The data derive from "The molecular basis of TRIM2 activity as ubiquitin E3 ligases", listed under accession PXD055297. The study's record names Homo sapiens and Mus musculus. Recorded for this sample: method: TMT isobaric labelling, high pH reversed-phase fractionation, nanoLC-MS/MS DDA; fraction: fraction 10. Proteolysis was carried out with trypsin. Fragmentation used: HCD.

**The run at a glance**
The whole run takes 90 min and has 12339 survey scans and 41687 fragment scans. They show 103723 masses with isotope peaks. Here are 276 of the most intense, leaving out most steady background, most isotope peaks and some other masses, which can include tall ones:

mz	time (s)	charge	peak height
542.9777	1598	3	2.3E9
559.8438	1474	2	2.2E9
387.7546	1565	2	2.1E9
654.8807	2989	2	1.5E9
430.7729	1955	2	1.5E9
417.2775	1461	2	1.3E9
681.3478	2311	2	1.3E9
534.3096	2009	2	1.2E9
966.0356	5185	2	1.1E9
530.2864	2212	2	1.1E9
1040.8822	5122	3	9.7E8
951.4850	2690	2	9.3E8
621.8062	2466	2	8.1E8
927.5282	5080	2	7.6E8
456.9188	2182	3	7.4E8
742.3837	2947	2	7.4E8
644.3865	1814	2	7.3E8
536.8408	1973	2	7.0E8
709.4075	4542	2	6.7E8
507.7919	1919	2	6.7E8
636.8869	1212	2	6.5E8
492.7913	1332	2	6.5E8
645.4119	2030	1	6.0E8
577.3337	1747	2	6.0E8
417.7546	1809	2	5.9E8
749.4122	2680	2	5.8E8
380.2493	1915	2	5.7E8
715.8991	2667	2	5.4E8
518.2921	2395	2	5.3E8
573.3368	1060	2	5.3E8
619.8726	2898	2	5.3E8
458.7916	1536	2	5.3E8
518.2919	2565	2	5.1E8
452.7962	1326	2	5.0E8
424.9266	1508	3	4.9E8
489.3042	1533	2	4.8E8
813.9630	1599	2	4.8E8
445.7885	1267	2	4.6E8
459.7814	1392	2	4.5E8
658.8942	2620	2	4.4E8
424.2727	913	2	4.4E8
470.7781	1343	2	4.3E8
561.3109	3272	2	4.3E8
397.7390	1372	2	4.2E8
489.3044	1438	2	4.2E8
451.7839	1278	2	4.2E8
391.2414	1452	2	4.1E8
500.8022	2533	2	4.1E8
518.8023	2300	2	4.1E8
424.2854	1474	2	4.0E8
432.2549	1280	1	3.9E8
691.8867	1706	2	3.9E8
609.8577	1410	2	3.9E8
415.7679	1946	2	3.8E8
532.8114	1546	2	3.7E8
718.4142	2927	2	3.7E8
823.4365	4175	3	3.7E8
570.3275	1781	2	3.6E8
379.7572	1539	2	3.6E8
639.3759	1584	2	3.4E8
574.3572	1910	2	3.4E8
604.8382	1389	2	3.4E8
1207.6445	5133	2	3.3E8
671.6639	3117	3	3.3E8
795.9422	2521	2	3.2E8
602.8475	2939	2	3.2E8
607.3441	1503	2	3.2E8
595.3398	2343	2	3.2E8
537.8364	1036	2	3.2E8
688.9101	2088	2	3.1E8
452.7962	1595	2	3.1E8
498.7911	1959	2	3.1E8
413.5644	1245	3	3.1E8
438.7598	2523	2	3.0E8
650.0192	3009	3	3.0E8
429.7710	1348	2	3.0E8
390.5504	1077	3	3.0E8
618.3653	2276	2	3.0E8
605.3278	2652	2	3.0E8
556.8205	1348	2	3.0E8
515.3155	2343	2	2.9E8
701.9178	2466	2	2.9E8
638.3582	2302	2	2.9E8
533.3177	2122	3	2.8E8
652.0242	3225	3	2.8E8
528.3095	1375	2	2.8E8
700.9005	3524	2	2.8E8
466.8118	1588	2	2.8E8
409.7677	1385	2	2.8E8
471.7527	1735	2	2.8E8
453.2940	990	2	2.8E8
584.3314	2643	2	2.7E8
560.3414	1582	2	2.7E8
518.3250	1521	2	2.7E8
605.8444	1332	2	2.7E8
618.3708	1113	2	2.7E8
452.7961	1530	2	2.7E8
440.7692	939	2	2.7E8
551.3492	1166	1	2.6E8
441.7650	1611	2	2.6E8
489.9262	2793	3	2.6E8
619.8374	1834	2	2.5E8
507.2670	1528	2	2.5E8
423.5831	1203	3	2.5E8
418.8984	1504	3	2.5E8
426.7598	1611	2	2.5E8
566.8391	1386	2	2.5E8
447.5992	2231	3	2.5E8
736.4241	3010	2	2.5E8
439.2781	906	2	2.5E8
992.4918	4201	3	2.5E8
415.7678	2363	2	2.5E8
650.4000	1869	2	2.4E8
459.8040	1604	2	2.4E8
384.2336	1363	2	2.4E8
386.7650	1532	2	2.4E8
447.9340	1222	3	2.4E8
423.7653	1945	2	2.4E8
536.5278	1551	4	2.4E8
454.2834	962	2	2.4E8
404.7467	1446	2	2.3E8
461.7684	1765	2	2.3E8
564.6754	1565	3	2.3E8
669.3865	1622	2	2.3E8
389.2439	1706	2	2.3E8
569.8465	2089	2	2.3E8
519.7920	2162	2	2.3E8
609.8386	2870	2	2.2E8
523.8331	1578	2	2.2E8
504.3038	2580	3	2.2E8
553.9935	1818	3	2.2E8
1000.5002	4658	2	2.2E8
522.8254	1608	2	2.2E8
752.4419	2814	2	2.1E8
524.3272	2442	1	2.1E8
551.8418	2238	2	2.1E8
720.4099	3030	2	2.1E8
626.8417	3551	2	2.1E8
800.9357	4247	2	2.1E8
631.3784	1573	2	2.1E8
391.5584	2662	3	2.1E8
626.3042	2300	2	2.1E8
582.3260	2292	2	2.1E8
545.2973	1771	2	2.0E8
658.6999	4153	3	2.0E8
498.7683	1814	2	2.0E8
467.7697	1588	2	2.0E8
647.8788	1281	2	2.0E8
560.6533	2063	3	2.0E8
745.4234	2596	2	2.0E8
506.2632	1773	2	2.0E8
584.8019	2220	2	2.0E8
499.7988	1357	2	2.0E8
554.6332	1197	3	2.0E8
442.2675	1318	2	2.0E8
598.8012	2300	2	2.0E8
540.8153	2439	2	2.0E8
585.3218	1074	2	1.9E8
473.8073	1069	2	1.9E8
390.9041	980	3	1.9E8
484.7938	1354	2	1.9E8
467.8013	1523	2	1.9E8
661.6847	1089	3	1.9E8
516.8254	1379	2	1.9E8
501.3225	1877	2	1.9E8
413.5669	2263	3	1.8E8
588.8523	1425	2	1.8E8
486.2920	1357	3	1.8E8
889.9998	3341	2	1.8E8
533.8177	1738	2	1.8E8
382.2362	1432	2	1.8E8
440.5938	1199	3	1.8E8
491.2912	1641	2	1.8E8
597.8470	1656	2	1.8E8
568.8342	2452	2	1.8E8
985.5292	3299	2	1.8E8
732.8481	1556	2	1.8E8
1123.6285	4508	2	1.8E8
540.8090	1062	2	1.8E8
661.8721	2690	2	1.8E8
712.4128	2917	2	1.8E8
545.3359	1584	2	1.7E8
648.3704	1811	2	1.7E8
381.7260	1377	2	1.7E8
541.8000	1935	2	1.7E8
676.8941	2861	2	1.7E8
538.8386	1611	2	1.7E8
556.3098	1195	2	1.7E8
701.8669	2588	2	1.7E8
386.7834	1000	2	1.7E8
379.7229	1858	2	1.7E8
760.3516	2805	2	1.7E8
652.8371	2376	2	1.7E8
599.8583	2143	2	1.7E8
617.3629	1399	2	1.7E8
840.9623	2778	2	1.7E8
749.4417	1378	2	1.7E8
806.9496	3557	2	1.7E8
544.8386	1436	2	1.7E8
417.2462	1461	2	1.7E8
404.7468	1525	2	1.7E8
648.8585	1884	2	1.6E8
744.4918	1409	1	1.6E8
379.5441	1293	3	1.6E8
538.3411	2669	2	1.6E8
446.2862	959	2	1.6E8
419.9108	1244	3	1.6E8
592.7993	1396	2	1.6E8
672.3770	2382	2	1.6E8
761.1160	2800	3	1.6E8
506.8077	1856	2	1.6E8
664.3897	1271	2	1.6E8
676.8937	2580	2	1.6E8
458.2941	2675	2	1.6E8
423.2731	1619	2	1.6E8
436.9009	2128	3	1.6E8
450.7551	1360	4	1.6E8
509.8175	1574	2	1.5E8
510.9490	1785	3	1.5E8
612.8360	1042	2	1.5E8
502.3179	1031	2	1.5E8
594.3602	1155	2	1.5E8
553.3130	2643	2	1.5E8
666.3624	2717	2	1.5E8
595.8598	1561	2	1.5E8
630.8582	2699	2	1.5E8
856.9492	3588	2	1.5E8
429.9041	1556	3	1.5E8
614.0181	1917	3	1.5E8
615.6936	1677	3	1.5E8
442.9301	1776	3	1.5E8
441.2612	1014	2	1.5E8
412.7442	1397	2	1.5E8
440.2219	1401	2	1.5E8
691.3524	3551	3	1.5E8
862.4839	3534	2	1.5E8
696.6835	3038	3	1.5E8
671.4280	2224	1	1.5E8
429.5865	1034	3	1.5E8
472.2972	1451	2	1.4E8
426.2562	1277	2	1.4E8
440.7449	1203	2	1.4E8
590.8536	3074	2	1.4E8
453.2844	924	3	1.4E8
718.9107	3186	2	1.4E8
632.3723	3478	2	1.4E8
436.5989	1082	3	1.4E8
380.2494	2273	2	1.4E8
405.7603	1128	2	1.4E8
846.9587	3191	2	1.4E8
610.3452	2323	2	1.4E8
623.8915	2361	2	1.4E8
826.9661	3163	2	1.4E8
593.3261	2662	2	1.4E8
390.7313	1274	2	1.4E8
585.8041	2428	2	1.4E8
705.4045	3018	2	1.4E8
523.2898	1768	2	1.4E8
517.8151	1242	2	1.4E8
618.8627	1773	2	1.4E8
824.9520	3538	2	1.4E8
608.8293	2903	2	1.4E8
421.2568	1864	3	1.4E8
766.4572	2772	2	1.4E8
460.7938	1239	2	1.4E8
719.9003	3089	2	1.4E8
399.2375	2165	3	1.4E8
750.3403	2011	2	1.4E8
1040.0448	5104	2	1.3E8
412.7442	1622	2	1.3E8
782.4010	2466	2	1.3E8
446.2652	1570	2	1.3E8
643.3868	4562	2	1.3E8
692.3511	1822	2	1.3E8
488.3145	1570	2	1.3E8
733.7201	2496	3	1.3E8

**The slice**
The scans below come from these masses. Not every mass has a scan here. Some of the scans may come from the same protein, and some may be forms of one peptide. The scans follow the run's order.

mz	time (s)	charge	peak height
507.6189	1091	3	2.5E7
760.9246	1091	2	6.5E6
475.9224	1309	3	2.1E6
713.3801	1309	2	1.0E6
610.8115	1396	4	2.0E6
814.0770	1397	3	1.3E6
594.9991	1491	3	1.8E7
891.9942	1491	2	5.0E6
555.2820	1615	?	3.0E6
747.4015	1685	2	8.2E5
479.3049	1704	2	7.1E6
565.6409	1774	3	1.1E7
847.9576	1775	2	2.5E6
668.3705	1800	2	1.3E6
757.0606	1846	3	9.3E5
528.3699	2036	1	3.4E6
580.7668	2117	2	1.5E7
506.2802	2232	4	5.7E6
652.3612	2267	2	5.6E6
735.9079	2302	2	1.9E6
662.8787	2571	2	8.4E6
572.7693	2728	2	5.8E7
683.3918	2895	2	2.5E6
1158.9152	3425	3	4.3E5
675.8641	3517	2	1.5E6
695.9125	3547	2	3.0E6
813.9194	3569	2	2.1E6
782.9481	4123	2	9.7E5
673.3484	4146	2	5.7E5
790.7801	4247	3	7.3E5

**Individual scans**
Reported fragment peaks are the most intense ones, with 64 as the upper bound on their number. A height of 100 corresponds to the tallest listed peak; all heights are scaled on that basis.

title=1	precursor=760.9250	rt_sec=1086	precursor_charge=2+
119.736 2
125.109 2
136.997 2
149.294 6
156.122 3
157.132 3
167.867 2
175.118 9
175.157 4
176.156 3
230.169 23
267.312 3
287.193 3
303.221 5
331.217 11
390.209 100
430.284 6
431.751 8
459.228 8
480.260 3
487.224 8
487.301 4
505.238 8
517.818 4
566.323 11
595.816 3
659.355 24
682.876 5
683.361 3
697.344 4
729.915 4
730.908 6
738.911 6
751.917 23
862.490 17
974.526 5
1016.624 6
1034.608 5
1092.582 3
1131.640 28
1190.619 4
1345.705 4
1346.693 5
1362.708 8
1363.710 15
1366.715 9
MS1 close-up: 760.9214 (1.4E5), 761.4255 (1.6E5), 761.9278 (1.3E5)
Assignments: {"175.118": "y(1)+ +R", "390.209": "y(4)+ +GGT", "505.238": "y(5)+ +N(deam)", "862.490": "y(6)+ +K(tmt)", "431.751": "y(6)++", "1190.619": "y(10)+", "595.816": "y(10)++", "331.217": "b(1)+ +(tmt)-T", "430.284": "b(2)+ +V", "487.301": "b(3)+ +G", "659.355": "b(5)+ +GD", "1016.624": "b(6)+ +K(tmt)", "1131.640": "b(7)+ +N(deam)", "566.323": "b(7)++", "487.224": "y(5)-H2O+", "480.260": "y(7)-H2O++", "303.221": "a(1)+", "751.917": "p-H2O++", "230.169": "cleaved tag"}
Ranking:
1) (tmt)-TVGGDK(tmt)N(deam)GGTR	99%

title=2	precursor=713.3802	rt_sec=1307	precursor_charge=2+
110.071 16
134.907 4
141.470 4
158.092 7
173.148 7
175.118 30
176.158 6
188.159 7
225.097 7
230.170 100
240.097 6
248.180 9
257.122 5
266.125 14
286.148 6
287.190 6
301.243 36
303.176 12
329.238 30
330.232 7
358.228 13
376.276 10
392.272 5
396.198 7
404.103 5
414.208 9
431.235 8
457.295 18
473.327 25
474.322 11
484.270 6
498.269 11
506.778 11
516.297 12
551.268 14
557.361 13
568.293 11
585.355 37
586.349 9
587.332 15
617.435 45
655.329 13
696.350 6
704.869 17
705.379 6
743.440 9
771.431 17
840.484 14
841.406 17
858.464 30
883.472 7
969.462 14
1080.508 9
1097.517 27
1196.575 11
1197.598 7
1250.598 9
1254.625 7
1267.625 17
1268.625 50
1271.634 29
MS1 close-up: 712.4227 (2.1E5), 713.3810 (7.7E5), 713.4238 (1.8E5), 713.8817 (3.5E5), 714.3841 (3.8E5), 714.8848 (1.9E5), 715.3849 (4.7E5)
Assignments: {"175.118": "y(1)+ +R", "303.176": "y(2)+ +Q", "431.235": "y(3)+ +Q", "568.293": "y(4)+ +H", "655.329": "y(5)+ +S", "841.406": "y(6)+ +W", "969.462": "y(7)+ +Q", "1097.517": "y(8)+ +Q", "329.238": "b(1)+ +(tmt)-V", "457.295": "b(2)+ +Q", "585.355": "b(3)+ +Q", "771.431": "b(4)+ +W", "858.464": "b(5)+ +S", "498.269": "b(6)++ +H", "158.092": "y(1)-NH3+", "286.148": "y(2)-NH3+", "414.208": "y(3)-NH3+", "551.268": "y(4)-NH3+", "301.243": "a(1)+", "557.361": "a(3)+", "743.440": "a(4)+", "704.869": "p-NH3++", "225.097": "internal SH", "257.122": "internal QQ", "266.125": "internal HQ", "110.071": "Imm-H", "230.170": "cleaved tag"}
Ranking:
1) (tmt)-VQQWSHQQR	99%

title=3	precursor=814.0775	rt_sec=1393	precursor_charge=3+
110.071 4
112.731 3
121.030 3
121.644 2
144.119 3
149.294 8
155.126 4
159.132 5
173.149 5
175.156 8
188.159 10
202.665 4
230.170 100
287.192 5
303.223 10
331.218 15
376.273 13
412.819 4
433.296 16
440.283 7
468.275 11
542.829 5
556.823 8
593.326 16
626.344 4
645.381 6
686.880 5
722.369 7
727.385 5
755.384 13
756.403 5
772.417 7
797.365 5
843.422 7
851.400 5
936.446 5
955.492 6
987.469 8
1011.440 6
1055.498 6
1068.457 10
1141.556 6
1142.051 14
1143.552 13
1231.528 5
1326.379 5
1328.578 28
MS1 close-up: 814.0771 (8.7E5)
Assignments: {"376.273": "y(1)+ +K(tmt)", "433.296": "y(2)+ +G", "593.326": "y(3)+ +C(cam)", "722.369": "y(4)+ +E", "851.400": "y(5)+ +E", "1011.440": "y(6)+ +C(cam)", "1068.457": "y(7)+ +G", "1231.528": "y(8)+ +Y", "1328.578": "y(9)+ +P", "843.422": "y(10)++ +K(tmt)", "936.446": "y(12)++ +GE", "1055.498": "y(14)++ +HT", "331.218": "b(1)+ +(tmt)-T", "468.275": "b(2)+ +H", "626.344": "b(4)+ +TG", "755.384": "b(5)+ +E", "556.823": "b(6)++ +K(tmt)", "686.880": "b(8)++ +PY", "303.223": "a(1)+", "440.283": "a(2)+", "110.071": "Imm-H", "230.170": "cleaved tag"}
Ranking:
1) (tmt)-THTGEK(tmt)PYGC(cam)EEC(cam)GK(tmt)	98%

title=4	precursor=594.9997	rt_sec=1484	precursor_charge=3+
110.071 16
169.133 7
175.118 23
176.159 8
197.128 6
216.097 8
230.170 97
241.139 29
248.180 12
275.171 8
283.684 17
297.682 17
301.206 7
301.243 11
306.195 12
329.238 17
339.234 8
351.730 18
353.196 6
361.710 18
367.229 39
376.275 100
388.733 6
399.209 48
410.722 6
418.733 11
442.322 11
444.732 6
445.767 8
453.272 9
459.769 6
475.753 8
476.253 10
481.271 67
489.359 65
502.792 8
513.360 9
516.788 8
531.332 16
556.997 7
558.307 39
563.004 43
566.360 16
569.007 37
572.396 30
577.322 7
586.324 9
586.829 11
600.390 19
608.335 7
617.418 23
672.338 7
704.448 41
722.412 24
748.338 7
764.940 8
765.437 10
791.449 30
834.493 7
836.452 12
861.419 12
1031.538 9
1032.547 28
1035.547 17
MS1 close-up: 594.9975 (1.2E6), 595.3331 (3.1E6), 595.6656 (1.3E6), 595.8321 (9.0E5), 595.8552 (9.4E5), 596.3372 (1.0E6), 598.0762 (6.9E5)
Assignments: {"376.275": "y(1)+ +K(tmt)", "489.359": "y(2)+ +L", "617.418": "y(3)+ +Q", "704.448": "y(4)+ +S", "367.229": "b(1)+ +(tmt)-H", "481.271": "b(2)+ +N", "241.139": "b(2)++", "297.682": "b(3)++ +L", "722.412": "b(4)+ +Q", "361.710": "b(4)++", "836.452": "b(5)+ +N", "418.733": "b(5)++", "475.753": "b(6)++ +N", "600.390": "y(3)-NH3+", "577.322": "b(3)-NH3+", "353.196": "b(4)-NH3++", "339.234": "a(1)+", "453.272": "a(2)+", "566.360": "a(3)+", "216.097": "internal SQ", "110.071": "Imm-H", "230.170": "cleaved tag"}
Ranking:
1) (tmt)-HNLQNNESQLK(tmt)	99%

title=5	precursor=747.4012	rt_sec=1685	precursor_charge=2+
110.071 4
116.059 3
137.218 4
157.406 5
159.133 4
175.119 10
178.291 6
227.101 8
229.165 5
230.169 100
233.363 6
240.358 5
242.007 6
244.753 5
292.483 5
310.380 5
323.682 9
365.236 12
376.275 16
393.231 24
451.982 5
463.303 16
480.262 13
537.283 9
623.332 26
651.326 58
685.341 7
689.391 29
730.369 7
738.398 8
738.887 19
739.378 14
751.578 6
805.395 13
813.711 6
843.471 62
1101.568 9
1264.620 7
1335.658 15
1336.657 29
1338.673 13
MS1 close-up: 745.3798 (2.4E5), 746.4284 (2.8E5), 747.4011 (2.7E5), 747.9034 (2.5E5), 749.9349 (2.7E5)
Assignments: {"376.275": "y(1)+ +K(tmt)", "463.303": "y(2)+ +S", "689.391": "y(4)+ +PE", "843.471": "y(6)+ +PG", "1101.568": "y(9)+ +SGN", "393.231": "b(1)+ +(tmt)-Y", "480.262": "b(2)+ +S", "537.283": "b(3)+ +G", "651.326": "b(4)+ +N", "805.395": "b(6)+ +PG", "730.369": "b(5)-H2O+", "365.236": "a(1)+", "623.332": "a(4)+", "738.398": "p-H2O++", "738.887": "p-NH3++", "227.101": "internal PE", "230.169": "cleaved tag"}
Ranking:
1) (tmt)-YSGNPGPESK(tmt)	99%

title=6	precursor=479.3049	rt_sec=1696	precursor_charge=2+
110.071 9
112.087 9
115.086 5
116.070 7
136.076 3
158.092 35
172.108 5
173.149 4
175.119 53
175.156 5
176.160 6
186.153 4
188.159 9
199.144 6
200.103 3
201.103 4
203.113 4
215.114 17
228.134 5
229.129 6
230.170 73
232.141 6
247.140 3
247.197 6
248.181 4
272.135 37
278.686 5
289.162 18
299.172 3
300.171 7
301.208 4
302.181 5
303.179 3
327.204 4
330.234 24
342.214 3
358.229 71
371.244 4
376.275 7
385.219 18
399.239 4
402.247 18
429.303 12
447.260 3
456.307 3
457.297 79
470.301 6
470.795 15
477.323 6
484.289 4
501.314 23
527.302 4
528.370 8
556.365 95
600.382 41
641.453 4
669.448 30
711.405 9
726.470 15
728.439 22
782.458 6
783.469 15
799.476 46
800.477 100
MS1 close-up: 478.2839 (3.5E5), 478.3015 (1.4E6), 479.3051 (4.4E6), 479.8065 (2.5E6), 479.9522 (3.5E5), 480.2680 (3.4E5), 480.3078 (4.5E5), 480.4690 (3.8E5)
Assignments: {"175.119": "y(1)+ +R", "232.141": "y(2)+ +G", "289.162": "y(3)+ +G", "402.247": "y(4)+ +I", "501.314": "y(5)+ +V", "600.382": "y(6)+ +V", "358.229": "b(1)+ +(tmt)-Q", "457.297": "b(2)+ +V", "556.365": "b(3)+ +V", "669.448": "b(4)+ +I", "726.470": "b(5)+ +G", "158.092": "y(1)-NH3+", "215.114": "y(2)-NH3+", "272.135": "y(3)-NH3+", "385.219": "y(4)-NH3+", "484.289": "y(5)-NH3+", "330.234": "a(1)+", "429.303": "a(2)+", "528.370": "a(3)+", "641.453": "a(4)+", "470.301": "p-H2O++", "470.795": "p-NH3++", "199.144": "internal VV", "228.134": "internal IGG", "327.204": "internal VIGG", "112.087": "Imm-R-NH3", "230.170": "cleaved tag"}
Ranking:
1) (tmt)-QVVIGGR	99%

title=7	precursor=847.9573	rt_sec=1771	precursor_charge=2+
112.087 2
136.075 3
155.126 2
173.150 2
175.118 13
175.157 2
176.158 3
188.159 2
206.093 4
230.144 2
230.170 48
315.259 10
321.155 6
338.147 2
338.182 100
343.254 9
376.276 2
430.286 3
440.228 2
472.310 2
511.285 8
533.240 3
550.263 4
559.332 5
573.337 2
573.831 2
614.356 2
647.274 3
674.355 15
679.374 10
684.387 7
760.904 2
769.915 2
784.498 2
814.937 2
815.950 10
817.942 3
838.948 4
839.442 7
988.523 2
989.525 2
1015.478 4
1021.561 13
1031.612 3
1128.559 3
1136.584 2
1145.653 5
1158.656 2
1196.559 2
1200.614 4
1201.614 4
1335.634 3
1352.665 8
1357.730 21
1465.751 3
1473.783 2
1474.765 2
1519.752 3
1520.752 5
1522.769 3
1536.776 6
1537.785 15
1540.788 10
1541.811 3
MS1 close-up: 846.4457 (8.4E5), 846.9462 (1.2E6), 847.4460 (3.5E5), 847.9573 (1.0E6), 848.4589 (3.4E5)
Assignments: {"175.118": "y(1)+ +R", "338.182": "y(2)+ +Y", "550.263": "y(4)+ +PD", "1021.561": "y(6)+ +K(tmt)N", "511.285": "y(6)++", "1136.584": "y(7)+ +D", "1352.665": "y(9)+ +SE", "343.254": "b(1)+ +(tmt)-I", "430.286": "b(2)+ +S", "559.332": "b(3)+ +E", "674.355": "b(4)+ +D", "1031.612": "b(5)+ +K(tmt)", "1145.653": "b(6)+ +N", "573.337": "b(6)++", "1357.730": "b(8)+ +PD", "679.374": "b(8)++", "760.904": "b(9)++ +Y", "321.155": "y(2)-NH3+", "533.240": "y(4)-NH3+", "647.274": "y(5)-NH3+", "1335.634": "y(9)-NH3+", "315.259": "a(1)+", "838.948": "p-H2O++", "839.442": "p-NH3++", "472.310": "internal K(tmt)N", "684.387": "internal DK(tmt)NP", "112.087": "Imm-R-NH3", "136.075": "Imm-Y", "230.170": "cleaved tag"}
Ranking:
1) (tmt)-ISEDK(tmt)NPDYR	99%

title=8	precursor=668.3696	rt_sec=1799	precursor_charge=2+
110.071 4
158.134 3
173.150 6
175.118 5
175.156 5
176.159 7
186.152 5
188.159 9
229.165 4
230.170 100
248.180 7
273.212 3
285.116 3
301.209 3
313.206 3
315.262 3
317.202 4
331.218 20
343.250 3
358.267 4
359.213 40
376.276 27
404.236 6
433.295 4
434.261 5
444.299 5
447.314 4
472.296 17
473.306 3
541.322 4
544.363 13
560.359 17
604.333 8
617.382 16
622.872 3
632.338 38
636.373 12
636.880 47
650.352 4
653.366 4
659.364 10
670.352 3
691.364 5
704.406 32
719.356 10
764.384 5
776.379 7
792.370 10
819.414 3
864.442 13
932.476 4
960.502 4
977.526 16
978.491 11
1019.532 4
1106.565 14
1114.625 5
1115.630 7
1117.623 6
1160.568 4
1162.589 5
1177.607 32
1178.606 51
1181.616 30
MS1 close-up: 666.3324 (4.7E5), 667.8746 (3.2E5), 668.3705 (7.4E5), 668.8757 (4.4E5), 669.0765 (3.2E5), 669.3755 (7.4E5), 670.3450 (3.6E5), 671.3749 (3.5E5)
Assignments: {"376.276": "y(1)+ +K(tmt)", "560.359": "y(3)+ +PS", "617.382": "y(4)+ +G", "704.406": "y(5)+ +S", "864.442": "y(6)+ +C(cam)", "977.526": "y(7)+ +L", "359.213": "b(1)+ +(tmt)-E", "472.296": "b(2)+ +L", "719.356": "b(4)+ +C(cam)S", "776.379": "b(5)+ +G", "358.267": "y(1)-H2O+", "960.502": "y(7)-NH3+", "331.218": "a(1)+", "444.299": "a(2)+", "604.333": "a(3)+", "691.364": "a(4)+", "659.364": "p-H2O++", "230.170": "cleaved tag"}
Ranking:
1) (tmt)-ELC(cam)SGPSK(tmt)	85%
2) something unlisted	15%

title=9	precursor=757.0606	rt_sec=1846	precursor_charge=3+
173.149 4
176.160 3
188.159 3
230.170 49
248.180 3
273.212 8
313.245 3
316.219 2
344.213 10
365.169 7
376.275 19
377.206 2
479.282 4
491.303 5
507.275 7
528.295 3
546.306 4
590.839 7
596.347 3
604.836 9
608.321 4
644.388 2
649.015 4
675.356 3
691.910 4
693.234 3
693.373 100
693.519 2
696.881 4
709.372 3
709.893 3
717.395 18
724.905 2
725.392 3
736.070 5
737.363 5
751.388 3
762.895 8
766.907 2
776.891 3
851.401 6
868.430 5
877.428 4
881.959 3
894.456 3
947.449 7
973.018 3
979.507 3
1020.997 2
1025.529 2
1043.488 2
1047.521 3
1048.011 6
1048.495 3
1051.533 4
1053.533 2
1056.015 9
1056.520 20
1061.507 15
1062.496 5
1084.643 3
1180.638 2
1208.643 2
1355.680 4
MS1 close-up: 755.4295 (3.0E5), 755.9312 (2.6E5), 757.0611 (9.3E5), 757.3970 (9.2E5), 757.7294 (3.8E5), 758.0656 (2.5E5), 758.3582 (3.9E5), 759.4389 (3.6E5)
Assignments: {"376.275": "y(1)+ +K(tmt)", "491.303": "y(2)+ +D", "717.395": "y(4)+ +PE", "877.428": "y(5)+ +C(cam)", "1061.507": "y(7)+ +PS", "709.893": "y(8)++ +K(tmt)", "766.907": "y(9)++ +N", "881.959": "y(11)++ +TE", "344.213": "b(1)+ +(tmt)-N", "507.275": "b(2)+ +Y", "608.321": "b(3)+ +T", "737.363": "b(4)+ +E", "851.401": "b(5)+ +N", "604.836": "b(6)++ +K(tmt)", "696.881": "b(8)++ +PS", "776.891": "b(9)++ +C(cam)", "947.449": "b(12)++ +PED", "1043.488": "y(7)-H2O+", "316.219": "a(1)+", "479.282": "a(2)+", "709.372": "a(4)+", "751.388": "p-NH3+++", "230.170": "cleaved tag"}
Ranking:
1) (tmt)-NYTENK(tmt)PSC(cam)PEDK(tmt)	99%

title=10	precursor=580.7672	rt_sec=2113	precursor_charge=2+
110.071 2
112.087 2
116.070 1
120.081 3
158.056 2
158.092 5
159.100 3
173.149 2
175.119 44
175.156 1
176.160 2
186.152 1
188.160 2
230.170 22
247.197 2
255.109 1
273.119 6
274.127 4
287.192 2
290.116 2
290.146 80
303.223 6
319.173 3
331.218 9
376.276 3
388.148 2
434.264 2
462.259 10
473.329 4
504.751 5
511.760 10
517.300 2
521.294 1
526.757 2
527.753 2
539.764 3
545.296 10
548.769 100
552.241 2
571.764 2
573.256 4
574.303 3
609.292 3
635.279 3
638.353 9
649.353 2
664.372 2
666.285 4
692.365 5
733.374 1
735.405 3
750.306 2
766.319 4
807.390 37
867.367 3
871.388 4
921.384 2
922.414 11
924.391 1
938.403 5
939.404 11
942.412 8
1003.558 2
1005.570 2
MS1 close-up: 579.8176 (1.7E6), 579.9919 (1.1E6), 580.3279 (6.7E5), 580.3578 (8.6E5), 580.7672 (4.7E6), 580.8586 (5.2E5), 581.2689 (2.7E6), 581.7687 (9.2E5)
Assignments: {"175.119": "y(1)+ +R", "290.146": "y(2)+ +D", "552.241": "y(4)+ +FD", "331.218": "b(1)+ +(tmt)-T", "462.259": "b(2)+ +M", "609.292": "b(3)+ +M(ox)", "871.388": "b(5)+ +FD", "158.092": "y(1)-NH3+", "273.119": "y(2)-NH3+", "388.148": "y(3)-NH3+", "635.279": "y(5)-CH4SO+", "766.319": "y(6)-CH4SO+", "545.296": "b(3)-CH4SO+", "692.365": "b(4)-CH4SO+", "807.390": "b(5)-CH4SO+", "922.414": "b(6)-CH4SO+", "303.223": "a(1)+", "434.264": "a(2)+", "548.769": "p-CH4SO++", "571.764": "p-H2O++", "112.087": "Imm-R-NH3", "120.081": "Imm-F", "230.170": "cleaved tag"}
Ranking:
1) (tmt)-TMM(ox)FDDR	95%

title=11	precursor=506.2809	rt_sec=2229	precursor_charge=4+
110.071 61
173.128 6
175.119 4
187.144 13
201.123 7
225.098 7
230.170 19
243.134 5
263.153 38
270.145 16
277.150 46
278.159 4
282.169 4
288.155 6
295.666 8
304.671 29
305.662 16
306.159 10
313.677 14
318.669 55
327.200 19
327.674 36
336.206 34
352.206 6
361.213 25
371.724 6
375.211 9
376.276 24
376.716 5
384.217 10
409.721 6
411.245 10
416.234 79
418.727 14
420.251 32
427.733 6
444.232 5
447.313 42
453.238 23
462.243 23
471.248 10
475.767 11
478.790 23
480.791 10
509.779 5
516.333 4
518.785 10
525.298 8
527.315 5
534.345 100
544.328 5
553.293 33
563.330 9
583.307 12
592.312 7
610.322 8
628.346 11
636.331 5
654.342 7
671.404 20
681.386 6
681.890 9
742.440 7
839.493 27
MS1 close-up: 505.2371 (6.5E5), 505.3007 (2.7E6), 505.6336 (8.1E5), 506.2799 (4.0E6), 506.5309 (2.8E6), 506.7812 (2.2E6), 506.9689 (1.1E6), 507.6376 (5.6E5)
Assignments: {"376.276": "y(1)+ +K(tmt)", "447.313": "y(2)+ +A", "534.345": "y(3)+ +S", "671.404": "y(4)+ +H", "336.206": "y(4)++", "742.440": "y(5)+ +A", "371.724": "y(5)++", "839.493": "y(6)+ +P", "420.251": "y(6)++", "361.213": "y(8)+++ +LE", "628.346": "y(10)++ +SS", "416.234": "b(2)+ +(tmt)-AD", "553.293": "b(3)+ +H", "277.150": "b(3)++", "654.342": "b(4)+ +T", "327.674": "b(4)++", "384.217": "b(5)++ +L", "427.733": "b(6)++ +S", "471.248": "b(7)++ +S", "592.312": "b(9)++ +LE", "516.333": "y(3)-H2O+", "327.200": "y(4)-H2O++", "411.245": "y(6)-H2O++", "475.767": "y(7)-H2O++", "636.331": "b(4)-H2O+", "318.669": "b(4)-H2O++", "375.211": "b(5)-H2O++", "418.727": "b(6)-H2O++", "462.243": "b(7)-H2O++", "518.785": "b(8)-H2O++", "583.307": "b(9)-H2O++", "525.298": "a(3)+", "173.128": "internal LS-CO", "201.123": "internal LS", "225.098": "internal HS", "243.134": "internal LE", "270.145": "internal LSS-H2O", "288.155": "internal LSS", "306.159": "internal PAH", "110.071": "Imm-H", "230.170": "cleaved tag"}
Ranking:
1) (tmt)-ADHTLSSLEPAHSAK(tmt)	99%

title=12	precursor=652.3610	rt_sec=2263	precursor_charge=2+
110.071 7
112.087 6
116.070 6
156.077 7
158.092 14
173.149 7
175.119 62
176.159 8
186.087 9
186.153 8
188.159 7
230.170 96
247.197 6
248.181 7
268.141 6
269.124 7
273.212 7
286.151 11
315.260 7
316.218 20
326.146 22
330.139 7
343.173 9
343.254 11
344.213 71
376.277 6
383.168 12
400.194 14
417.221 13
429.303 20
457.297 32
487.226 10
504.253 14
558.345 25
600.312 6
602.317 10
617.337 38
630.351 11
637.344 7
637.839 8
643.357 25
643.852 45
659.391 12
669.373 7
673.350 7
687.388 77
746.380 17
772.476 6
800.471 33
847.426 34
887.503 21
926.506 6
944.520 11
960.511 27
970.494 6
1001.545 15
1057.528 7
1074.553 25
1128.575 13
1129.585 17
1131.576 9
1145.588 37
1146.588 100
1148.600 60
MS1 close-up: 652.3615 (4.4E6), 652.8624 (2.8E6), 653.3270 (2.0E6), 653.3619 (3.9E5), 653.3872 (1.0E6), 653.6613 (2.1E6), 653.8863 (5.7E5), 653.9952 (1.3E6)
Assignments: {"175.119": "y(1)+ +R", "417.221": "y(4)+ +GGQ", "504.253": "y(5)+ +S", "617.337": "y(6)+ +L", "746.380": "y(7)+ +E", "847.426": "y(8)+ +T", "960.511": "y(9)+ +L", "344.213": "b(1)+ +(tmt)-N", "457.297": "b(2)+ +L", "558.345": "b(3)+ +T", "687.388": "b(4)+ +E", "800.471": "b(5)+ +L", "887.503": "b(6)+ +S", "944.520": "b(7)+ +G", "1001.545": "b(8)+ +G", "158.092": "y(1)-NH3+", "286.151": "y(2)-NH3+", "343.173": "y(3)-NH3+", "400.194": "y(4)-NH3+", "487.226": "y(5)-NH3+", "600.312": "y(6)-NH3+", "669.373": "b(4)-H2O+", "926.506": "b(7)-H2O+", "316.218": "a(1)+", "429.303": "a(2)+", "659.391": "a(4)+", "772.476": "a(5)+", "643.357": "p-H2O++", "643.852": "p-NH3++", "186.087": "internal GQ", "330.139": "internal SGGQ", "112.087": "Imm-R-NH3", "230.170": "cleaved tag"}
Ranking:
1) (tmt)-NLTELSGGQR	99%

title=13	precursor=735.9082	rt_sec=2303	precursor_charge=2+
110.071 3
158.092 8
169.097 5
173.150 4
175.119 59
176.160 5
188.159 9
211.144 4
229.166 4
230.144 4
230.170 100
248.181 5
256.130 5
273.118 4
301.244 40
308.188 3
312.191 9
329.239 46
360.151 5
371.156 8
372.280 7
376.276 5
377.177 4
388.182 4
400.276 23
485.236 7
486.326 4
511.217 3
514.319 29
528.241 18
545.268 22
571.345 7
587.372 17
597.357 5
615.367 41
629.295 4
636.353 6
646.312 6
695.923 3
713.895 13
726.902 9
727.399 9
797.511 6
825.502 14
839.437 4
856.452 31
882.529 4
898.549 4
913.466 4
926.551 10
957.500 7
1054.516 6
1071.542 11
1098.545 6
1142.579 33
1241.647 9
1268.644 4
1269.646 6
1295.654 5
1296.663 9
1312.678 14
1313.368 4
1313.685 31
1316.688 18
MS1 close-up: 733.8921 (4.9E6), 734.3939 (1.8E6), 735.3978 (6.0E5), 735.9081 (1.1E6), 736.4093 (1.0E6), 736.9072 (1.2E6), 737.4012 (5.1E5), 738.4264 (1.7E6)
Assignments: {"175.119": "y(1)+ +R", "377.177": "y(3)+ +SD", "545.268": "y(5)+ +PA", "646.312": "y(6)+ +T", "856.452": "y(8)+ +PL", "957.500": "y(9)+ +T", "1071.542": "y(10)+ +N", "1142.579": "y(11)+ +A", "329.239": "b(1)+ +(tmt)-V", "400.276": "b(2)+ +A", "514.319": "b(3)+ +N", "615.367": "b(4)+ +T", "825.502": "b(6)+ +PL", "926.551": "b(7)+ +T", "158.092": "y(1)-NH3+", "273.118": "y(2)-NH3+", "360.151": "y(3)-NH3+", "528.241": "y(5)-NH3+", "1054.516": "y(10)-NH3+", "597.357": "b(4)-H2O+", "301.244": "a(1)+", "372.280": "a(2)+", "486.326": "a(3)+", "587.372": "a(4)+", "797.511": "a(6)+", "726.902": "p-H2O++", "727.399": "p-NH3++", "169.097": "internal PA", "211.144": "internal PL", "256.130": "internal PAS", "312.191": "internal TPL", "371.156": "internal PASD", "230.170": "cleaved tag"}
Ranking:
1) (tmt)-VANTPLTPASDR	99%

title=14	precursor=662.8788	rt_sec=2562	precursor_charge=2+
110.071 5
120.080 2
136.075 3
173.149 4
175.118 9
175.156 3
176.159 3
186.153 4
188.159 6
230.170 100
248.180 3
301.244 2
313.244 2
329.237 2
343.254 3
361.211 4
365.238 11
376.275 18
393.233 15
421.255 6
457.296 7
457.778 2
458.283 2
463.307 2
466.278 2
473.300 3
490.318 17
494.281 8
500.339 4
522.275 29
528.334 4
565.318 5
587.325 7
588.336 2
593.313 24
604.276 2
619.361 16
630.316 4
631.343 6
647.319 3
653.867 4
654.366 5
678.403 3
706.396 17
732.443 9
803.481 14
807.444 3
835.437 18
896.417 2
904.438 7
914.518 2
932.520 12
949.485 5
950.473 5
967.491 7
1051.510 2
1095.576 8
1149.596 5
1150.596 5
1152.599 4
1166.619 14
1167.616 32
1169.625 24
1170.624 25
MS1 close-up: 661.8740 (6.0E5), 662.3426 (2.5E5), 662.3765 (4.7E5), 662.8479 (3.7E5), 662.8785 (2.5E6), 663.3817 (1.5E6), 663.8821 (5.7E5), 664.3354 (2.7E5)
Assignments: {"376.275": "y(1)+ +K(tmt)", "490.318": "y(2)+ +N", "619.361": "y(3)+ +E", "732.443": "y(4)+ +L", "803.481": "y(5)+ +A", "932.520": "y(6)+ +E", "393.233": "b(1)+ +(tmt)-Y", "522.275": "b(2)+ +E", "593.313": "b(3)+ +A", "706.396": "b(4)+ +L", "835.437": "b(5)+ +E", "949.485": "b(6)+ +N", "914.518": "y(6)-H2O+", "365.238": "a(1)+", "494.281": "a(2)+", "565.318": "a(3)+", "678.403": "a(4)+", "807.444": "a(5)+", "653.867": "p-H2O++", "654.366": "p-NH3++", "136.075": "Imm-Y", "230.170": "cleaved tag"}
Ranking:
1) (tmt)-YEALENK(tmt)	99%
Likely interfering peptide: (tmt)-MVQNSDFVR (2+, m/z 662.85): y(1)+ 175.118, y(3)+ 421.255, b(3)+ 588.336, b(6)+ 904.438, b(7)+ 1051.510

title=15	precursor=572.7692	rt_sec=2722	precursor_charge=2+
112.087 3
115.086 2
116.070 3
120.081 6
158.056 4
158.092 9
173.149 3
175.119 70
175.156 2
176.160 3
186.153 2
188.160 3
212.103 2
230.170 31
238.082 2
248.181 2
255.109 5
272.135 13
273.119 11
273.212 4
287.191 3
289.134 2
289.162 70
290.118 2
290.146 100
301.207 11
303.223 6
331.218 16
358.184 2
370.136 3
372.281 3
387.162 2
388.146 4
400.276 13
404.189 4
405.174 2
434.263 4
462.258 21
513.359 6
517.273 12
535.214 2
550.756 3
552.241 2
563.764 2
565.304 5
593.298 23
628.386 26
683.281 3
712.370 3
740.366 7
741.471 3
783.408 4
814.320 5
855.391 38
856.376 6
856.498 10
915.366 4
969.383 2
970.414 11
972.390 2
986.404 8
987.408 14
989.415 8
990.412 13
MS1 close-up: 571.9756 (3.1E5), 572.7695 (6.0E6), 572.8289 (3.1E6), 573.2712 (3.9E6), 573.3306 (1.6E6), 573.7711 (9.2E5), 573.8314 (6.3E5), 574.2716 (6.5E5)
Against scan 10, the neutral mass is about 16.00 Da lighter. Recurring here: scan 10's b(1)+, b(2)+, y(1)+, y(2)+ and y(4)+. Moved by the same mass: that scan's b(3)+ to 593.298, b(5)+ to 855.391.
Assignments: {"175.119": "y(1)+ +R", "290.146": "y(2)+ +D", "405.174": "y(3)+ +D", "552.241": "y(4)+ +F", "683.281": "y(5)+ +M", "814.320": "y(6)+ +M", "331.218": "b(1)+ +(tmt)-T", "462.258": "b(2)+ +M", "593.298": "b(3)+ +M", "740.366": "b(4)+ +F", "855.391": "b(5)+ +D", "970.414": "b(6)+ +D", "158.092": "y(1)-NH3+", "272.135": "y(2)-H2O+", "273.119": "y(2)-NH3+", "387.162": "y(3)-H2O+", "388.146": "y(3)-NH3+", "535.214": "y(4)-NH3+", "303.223": "a(1)+", "434.263": "a(2)+", "565.304": "a(3)+", "712.370": "a(4)+", "563.764": "p-H2O++", "112.087": "Imm-R-NH3", "120.081": "Imm-F", "230.170": "cleaved tag"}
Ranking:
1) (tmt)-TMMFDDR	99%

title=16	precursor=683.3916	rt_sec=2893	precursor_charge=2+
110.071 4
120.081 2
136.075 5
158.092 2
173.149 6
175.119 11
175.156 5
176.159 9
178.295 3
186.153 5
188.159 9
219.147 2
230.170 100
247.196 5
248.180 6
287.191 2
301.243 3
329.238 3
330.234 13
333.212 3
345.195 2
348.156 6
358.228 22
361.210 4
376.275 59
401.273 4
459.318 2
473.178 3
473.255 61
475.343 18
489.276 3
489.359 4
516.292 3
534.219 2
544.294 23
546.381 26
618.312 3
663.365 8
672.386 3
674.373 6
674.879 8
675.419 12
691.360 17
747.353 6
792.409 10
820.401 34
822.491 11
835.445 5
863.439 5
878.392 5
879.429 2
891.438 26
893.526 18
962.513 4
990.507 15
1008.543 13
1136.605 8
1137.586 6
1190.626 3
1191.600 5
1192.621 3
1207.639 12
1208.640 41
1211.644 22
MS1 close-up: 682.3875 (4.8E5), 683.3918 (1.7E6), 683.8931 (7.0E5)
Assignments: {"376.275": "y(1)+ +K(tmt)", "475.343": "y(2)+ +V", "546.381": "y(3)+ +A", "675.419": "y(4)+ +E", "822.491": "y(5)+ +F", "893.526": "y(6)+ +A", "358.228": "b(1)+ +(tmt)-Q", "473.255": "b(2)+ +D", "544.294": "b(3)+ +A", "691.360": "b(4)+ +F", "820.401": "b(5)+ +E", "891.438": "b(6)+ +A", "990.507": "b(7)+ +V", "330.234": "a(1)+", "516.292": "a(3)+", "663.365": "a(4)+", "792.409": "a(5)+", "863.439": "a(6)+", "962.513": "a(7)+", "674.879": "p-NH3++", "348.156": "internal AFE", "120.081": "Imm-F", "230.170": "cleaved tag"}
Ranking:
1) (tmt)-QDAFEAVK(tmt)	99%

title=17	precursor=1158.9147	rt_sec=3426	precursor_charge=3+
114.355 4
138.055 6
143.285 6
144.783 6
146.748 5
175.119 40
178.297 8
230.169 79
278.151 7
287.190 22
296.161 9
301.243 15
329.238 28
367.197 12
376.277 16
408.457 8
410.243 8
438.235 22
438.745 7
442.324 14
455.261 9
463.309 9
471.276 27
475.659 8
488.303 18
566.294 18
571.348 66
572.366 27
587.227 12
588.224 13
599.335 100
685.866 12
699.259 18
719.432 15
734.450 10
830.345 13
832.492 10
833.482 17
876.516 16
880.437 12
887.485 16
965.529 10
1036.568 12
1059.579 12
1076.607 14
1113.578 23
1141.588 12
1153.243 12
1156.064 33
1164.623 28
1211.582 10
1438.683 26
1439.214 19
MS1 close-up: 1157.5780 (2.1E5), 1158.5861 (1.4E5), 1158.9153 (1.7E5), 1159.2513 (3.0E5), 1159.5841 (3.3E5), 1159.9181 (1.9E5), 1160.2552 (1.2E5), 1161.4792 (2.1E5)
Assignments: {"376.277": "y(1)+ +K(tmt)", "463.309": "y(2)+ +S", "887.485": "y(6)+", "1113.578": "y(8)+ +PE", "685.866": "y(10)++ +TR", "880.437": "y(13)++ +MEE", "1156.064": "y(19)++", "287.190": "b(1)+ +(tmt)-G", "471.276": "b(3)+ +PS", "599.335": "b(4)+ +Q", "965.529": "b(8)+", "1036.568": "b(9)+ +A", "1164.623": "b(10)+ +Q", "1211.582": "y(20)-NH3++", "1153.243": "p-NH3+++", "278.151": "internal PPT-H2O", "296.161": "internal PPT", "367.197": "internal PPTA", "438.235": "internal PPTAA", "566.294": "internal PPTAAQ", "230.169": "cleaved tag"}
Ranking:
1) (tmt)-GPSQPPTAAQPSGPVNMEETRPEGGYFSK(tmt)	90%

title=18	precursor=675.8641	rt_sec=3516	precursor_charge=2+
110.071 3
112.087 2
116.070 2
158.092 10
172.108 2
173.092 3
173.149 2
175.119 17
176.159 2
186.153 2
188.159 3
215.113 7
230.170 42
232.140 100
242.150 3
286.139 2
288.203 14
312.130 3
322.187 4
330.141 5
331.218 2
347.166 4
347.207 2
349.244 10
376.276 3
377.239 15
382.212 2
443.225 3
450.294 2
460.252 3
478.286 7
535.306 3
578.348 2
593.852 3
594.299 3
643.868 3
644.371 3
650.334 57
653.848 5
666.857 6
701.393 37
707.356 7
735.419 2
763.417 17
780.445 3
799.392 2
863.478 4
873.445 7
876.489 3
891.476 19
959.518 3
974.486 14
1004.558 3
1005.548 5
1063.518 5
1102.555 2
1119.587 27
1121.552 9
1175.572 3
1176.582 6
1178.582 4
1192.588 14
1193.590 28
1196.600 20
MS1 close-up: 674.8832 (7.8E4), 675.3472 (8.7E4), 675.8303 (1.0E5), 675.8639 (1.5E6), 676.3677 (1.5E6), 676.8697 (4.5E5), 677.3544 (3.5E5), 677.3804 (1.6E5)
Assignments: {"175.119": "y(1)+ +R", "232.140": "y(2)+ +G", "347.166": "y(3)+ +D", "460.252": "y(4)+ +L", "701.393": "y(6)+ +LQ", "873.445": "y(8)+ +GD", "974.486": "y(9)+ +T", "377.239": "b(1)+ +(tmt)-F", "478.286": "b(2)+ +T", "535.306": "b(3)+ +G", "650.334": "b(4)+ +D", "763.417": "b(5)+ +L", "891.476": "b(6)+ +Q", "1004.558": "b(7)+ +L", "1119.587": "b(8)+ +D", "158.092": "y(1)-NH3+", "215.113": "y(2)-NH3+", "330.141": "y(3)-NH3+", "443.225": "y(4)-NH3+", "799.392": "y(7)-NH3+", "1102.555": "b(8)-NH3+", "349.244": "a(1)+", "450.294": "a(2)+", "735.419": "a(5)+", "863.478": "a(6)+", "666.857": "p-H2O++", "242.150": "internal LQ", "286.139": "internal GDL", "112.087": "Imm-R-NH3", "230.170": "cleaved tag"}
Ranking:
1) (tmt)-FTGDLQLDGR	99%

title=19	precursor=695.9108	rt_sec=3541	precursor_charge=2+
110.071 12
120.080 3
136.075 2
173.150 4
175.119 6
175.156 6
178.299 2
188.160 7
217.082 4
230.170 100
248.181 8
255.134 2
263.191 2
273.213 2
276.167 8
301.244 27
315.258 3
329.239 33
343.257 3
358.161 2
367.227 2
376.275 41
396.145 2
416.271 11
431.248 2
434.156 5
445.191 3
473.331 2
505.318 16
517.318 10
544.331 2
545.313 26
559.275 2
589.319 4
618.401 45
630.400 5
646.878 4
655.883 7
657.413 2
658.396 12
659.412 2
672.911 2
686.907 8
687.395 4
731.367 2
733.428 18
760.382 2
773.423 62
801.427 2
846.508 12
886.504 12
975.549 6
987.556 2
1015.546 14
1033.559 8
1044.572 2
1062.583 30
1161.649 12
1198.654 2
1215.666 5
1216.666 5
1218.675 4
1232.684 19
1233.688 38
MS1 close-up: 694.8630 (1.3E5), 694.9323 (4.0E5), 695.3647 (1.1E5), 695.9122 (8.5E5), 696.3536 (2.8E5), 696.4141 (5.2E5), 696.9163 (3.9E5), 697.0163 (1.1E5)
Assignments: {"376.275": "y(1)+ +K(tmt)", "505.318": "y(2)+ +E", "618.401": "y(3)+ +L", "733.428": "y(4)+ +D", "846.508": "y(5)+ +L", "975.549": "y(6)+ +E", "1062.583": "y(7)+ +S", "329.239": "b(1)+ +(tmt)-V", "416.271": "b(2)+ +S", "545.313": "b(3)+ +E", "658.396": "b(4)+ +L", "773.423": "b(5)+ +D", "886.504": "b(6)+ +L", "1015.546": "b(7)+ +E", "1044.572": "y(7)-H2O+", "301.244": "a(1)+", "517.318": "a(3)+", "630.400": "a(4)+", "987.556": "a(7)+", "686.907": "p-H2O++", "687.395": "p-NH3++", "217.082": "internal SE", "358.161": "internal ELD", "445.191": "internal SELD", "230.170": "cleaved tag"}
Ranking:
1) (tmt)-VSELDLEK(tmt)	99%

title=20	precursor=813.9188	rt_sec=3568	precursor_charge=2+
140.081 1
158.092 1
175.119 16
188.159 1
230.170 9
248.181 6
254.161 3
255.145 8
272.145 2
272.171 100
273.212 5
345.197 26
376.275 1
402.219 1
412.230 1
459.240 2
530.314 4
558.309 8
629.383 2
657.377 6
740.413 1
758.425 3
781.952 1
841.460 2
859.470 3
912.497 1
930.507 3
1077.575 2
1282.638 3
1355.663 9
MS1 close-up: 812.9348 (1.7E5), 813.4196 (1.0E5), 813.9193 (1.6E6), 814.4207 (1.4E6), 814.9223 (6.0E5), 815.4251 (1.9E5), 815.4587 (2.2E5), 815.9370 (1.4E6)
Assignments: {"175.119": "y(1)+ +R", "272.171": "y(2)+ +P", "1282.638": "y(12)+", "345.197": "b(1)+ +(tmt)-N(deam)", "402.219": "b(2)+ +G", "459.240": "b(3)+ +G", "558.309": "b(4)+ +V", "657.377": "b(5)+ +V", "758.425": "b(6)+ +T", "859.470": "b(7)+ +T", "930.507": "b(8)+ +A", "1077.575": "b(9)+ +F", "1355.663": "b(11)+ +YD", "158.092": "y(1)-NH3+", "254.161": "y(2)-H2O+", "255.145": "y(2)-NH3+", "740.413": "b(6)-H2O+", "841.460": "b(7)-H2O+", "912.497": "b(8)-H2O+", "530.314": "a(4)+", "629.383": "a(5)+", "230.170": "cleaved tag"}
Ranking:
1) (tmt)-N(deam)GGVVTTAFYDPR	99%

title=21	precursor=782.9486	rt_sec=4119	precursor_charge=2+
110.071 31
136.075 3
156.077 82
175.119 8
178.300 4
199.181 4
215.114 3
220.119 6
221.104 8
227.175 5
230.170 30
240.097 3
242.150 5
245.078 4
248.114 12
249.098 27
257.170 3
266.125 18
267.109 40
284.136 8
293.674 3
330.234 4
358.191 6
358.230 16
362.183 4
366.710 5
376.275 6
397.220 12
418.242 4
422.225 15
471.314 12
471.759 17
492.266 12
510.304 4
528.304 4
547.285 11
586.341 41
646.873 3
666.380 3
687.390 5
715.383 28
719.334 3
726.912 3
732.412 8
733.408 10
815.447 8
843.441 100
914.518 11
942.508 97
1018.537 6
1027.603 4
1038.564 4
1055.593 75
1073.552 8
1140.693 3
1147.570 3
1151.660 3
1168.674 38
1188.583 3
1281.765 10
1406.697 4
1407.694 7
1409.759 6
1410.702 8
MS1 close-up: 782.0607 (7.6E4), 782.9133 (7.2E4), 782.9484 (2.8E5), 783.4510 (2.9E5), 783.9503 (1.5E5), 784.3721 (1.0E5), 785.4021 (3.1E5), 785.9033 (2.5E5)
Assignments: {"156.077": "y(1)+ +H", "284.136": "y(2)+ +Q", "397.220": "y(3)+ +L", "510.304": "y(4)+ +L", "358.230": "b(1)+ +(tmt)-Q", "471.314": "b(2)+ +L", "586.341": "b(3)+ +D", "715.383": "b(4)+ +E", "843.441": "b(5)+ +Q", "942.508": "b(6)+ +V", "1055.593": "b(7)+ +L", "1168.674": "b(8)+ +L", "1281.765": "b(9)+ +L", "266.125": "y(2)-H2O+", "267.109": "y(2)-NH3+", "1038.564": "b(7)-NH3+", "1151.660": "b(8)-NH3+", "330.234": "a(1)+", "687.390": "a(4)+", "815.447": "a(5)+", "914.518": "a(6)+", "1027.603": "a(7)+", "199.181": "internal LL-CO", "227.175": "internal LL", "242.150": "internal LQ", "245.078": "internal DE", "110.071": "Imm-H", "230.170": "cleaved tag"}
Ranking:
1) (tmt)-QLDEQVLLLQH	99%

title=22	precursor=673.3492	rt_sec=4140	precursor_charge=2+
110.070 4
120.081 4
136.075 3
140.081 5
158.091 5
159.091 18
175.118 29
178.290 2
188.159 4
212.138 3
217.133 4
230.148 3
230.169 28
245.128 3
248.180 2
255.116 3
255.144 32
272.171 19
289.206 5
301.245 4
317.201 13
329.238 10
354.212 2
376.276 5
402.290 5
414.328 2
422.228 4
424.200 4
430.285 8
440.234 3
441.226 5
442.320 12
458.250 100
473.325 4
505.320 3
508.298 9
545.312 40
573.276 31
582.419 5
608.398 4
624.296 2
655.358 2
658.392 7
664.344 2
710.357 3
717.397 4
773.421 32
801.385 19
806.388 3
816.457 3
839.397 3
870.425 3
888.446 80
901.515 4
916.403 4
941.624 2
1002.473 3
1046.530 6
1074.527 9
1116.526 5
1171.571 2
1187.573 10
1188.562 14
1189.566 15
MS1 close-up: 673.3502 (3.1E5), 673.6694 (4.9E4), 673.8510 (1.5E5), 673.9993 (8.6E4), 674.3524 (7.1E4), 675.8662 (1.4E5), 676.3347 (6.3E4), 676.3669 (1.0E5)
Assignments: {"175.118": "y(1)+ +R", "272.171": "y(2)+ +P", "458.250": "y(3)+ +W", "573.276": "y(4)+ +D", "801.385": "y(6)+ +LD", "916.403": "y(7)+ +D", "317.201": "b(1)+ +(tmt)-S", "430.285": "b(2)+ +L", "545.312": "b(3)+ +D", "658.392": "b(4)+ +L", "773.421": "b(5)+ +D", "888.446": "b(6)+ +D", "1074.527": "b(7)+ +W", "1171.571": "b(8)+ +P", "158.091": "y(1)-NH3+", "255.144": "y(2)-NH3+", "441.226": "y(3)-NH3+", "289.206": "a(1)+", "402.290": "a(2)+", "1046.530": "a(7)+", "664.344": "p-H2O++", "159.091": "Imm-W", "230.169": "cleaved tag"}
Ranking:
1) (tmt)-SLDLDDWPR	99%

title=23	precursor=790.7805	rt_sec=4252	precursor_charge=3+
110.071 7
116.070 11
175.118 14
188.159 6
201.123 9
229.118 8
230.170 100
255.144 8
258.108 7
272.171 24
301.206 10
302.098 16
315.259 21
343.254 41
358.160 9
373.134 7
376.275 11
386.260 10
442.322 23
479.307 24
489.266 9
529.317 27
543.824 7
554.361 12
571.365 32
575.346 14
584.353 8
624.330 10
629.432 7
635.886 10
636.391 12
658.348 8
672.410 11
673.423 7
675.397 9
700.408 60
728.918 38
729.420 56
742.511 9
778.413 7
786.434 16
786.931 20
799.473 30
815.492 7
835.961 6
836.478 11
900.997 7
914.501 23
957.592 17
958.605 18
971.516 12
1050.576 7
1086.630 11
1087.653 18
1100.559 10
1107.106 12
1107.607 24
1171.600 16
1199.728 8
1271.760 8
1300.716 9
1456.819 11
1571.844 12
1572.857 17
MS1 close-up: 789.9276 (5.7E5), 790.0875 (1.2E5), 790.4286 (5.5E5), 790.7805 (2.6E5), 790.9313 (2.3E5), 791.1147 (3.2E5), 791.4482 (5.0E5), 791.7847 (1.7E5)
Assignments: {"175.118": "y(1)+ +R", "272.171": "y(2)+ +P", "629.432": "y(3)+ +K(tmt)", "742.511": "y(4)+ +L", "957.592": "y(6)+ +SQ", "479.307": "y(6)++", "1086.630": "y(7)+ +E", "543.824": "y(7)++", "1199.728": "y(8)+ +L", "635.886": "y(9)++ +A", "1456.819": "y(11)+ +GE", "728.918": "y(11)++", "1571.844": "y(12)+ +N(deam)", "786.434": "y(12)++", "835.961": "y(13)++ +V", "343.254": "b(1)+ +(tmt)-L", "442.322": "b(2)+ +V", "571.365": "b(3)+ +E", "700.408": "b(4)+ +E", "799.473": "b(5)+ +V", "914.501": "b(6)+ +N(deam)", "971.516": "b(7)+ +G", "1100.559": "b(8)+ +E", "1171.600": "b(9)+ +A", "255.144": "y(2)-NH3+", "315.259": "a(1)+", "672.410": "a(4)+", "201.123": "internal VE-CO", "229.118": "internal VE", "258.108": "internal GEA", "302.098": "internal N(deam)GE", "358.160": "internal VEE", "373.134": "internal N(deam)GEA", "230.170": "cleaved tag", "636.391": "y(9)++ isotope", "729.420": "y(11)++ isotope", "786.931": "y(12)++ isotope", "1572.857": "y(12)+ isotope"}
Ranking:
1) (tmt)-LVEEVN(deam)GEALESQLK(tmt)PR	99%

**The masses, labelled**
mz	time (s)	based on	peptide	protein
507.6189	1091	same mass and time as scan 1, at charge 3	(tmt)-TVGGDK(tmt)N(deam)GGTR	Rpl6
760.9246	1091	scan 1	(tmt)-TVGGDK(tmt)N(deam)GGTR	Rpl6
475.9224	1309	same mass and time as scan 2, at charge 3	(tmt)-VQQWSHQQR	Bcr
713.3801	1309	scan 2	(tmt)-VQQWSHQQR	Bcr
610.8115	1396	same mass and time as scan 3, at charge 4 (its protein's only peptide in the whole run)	(tmt)-THTGEK(tmt)PYGC(cam)EEC(cam)GK(tmt)	Zfp41 (rests on one peptide)
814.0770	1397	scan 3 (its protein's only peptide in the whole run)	(tmt)-THTGEK(tmt)PYGC(cam)EEC(cam)GK(tmt)	Zfp41 (rests on one peptide)
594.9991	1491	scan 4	(tmt)-HNLQNNESQLK(tmt)	Smc2
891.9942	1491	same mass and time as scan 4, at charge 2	(tmt)-HNLQNNESQLK(tmt)	Smc2
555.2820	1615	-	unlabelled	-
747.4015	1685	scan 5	(tmt)-YSGNPGPESK(tmt)	Mpnd
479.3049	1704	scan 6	(tmt)-QVVIGGR	Smc2
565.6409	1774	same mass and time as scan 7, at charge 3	(tmt)-ISEDK(tmt)NPDYR	Jup
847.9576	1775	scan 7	(tmt)-ISEDK(tmt)NPDYR	Jup
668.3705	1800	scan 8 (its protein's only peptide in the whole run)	(tmt)-ELC(cam)SGPSK(tmt)	Mpg (rests on one peptide)
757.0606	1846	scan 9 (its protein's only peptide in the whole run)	(tmt)-NYTENK(tmt)PSC(cam)PEDK(tmt)	Fhip2a (rests on one peptide)
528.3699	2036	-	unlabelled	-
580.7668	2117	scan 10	(tmt)-TMM(ox)FDDR	Hnrnpk
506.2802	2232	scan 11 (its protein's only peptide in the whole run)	(tmt)-ADHTLSSLEPAHSAK(tmt)	Brox (rests on one peptide)
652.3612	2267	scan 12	(tmt)-NLTELSGGQR	Smc2
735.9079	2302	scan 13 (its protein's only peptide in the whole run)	(tmt)-VANTPLTPASDR	Zhx2 (rests on one peptide)
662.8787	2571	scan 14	(tmt)-YEALENK(tmt)	Smc2
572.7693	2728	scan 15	(tmt)-TMMFDDR	Hnrnpk
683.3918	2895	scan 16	(tmt)-QDAFEAVK(tmt)	Smc2
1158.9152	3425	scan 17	(tmt)-GPSQPPTAAQPSGPVNMEETRPEGGYFSK(tmt)	Pakap
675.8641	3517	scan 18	(tmt)-FTGDLQLDGR	Mpnd
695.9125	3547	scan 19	(tmt)-VSELDLEK(tmt)	Bcr
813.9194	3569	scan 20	(tmt)-N(deam)GGVVTTAFYDPR	Mrpl15
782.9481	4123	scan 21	(tmt)-QLDEQVLLLQH	Pakap
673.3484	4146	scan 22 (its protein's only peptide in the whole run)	(tmt)-SLDLDDWPR	Agap2 (rests on one peptide)
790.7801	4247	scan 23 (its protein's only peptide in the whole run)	(tmt)-LVEEVN(deam)GEALESQLK(tmt)PR	Exd2 (rests on one peptide)

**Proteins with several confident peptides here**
- Scans 2 and 19: 2 peptides of Breakpoint cluster region protein (Bcr, Q6PAJ1). These scans cover residues 486-493 and 567-575 of its 1270 residues.
- Scans 4, 6, 12, 14 and 16: 5 peptides of Structural maintenance of chromosomes protein 2 (Smc2, Q8CG48). These scans cover residues 106-112, 448-455, 773-779, 899-909 and 1081-1090 of its 1191 residues.
- Scans 5 and 18: 2 peptides of MPN domain-containing protein (Mpnd, Q3TV65). These scans cover residues 92-101 and 378-387 of its 487 residues.
- Scans 17 and 21: 2 peptides of PALM2-AKAP2 fusion protein (Pakap, O54931). These scans cover residues 30-40 and 871-899 of its 1089 residues.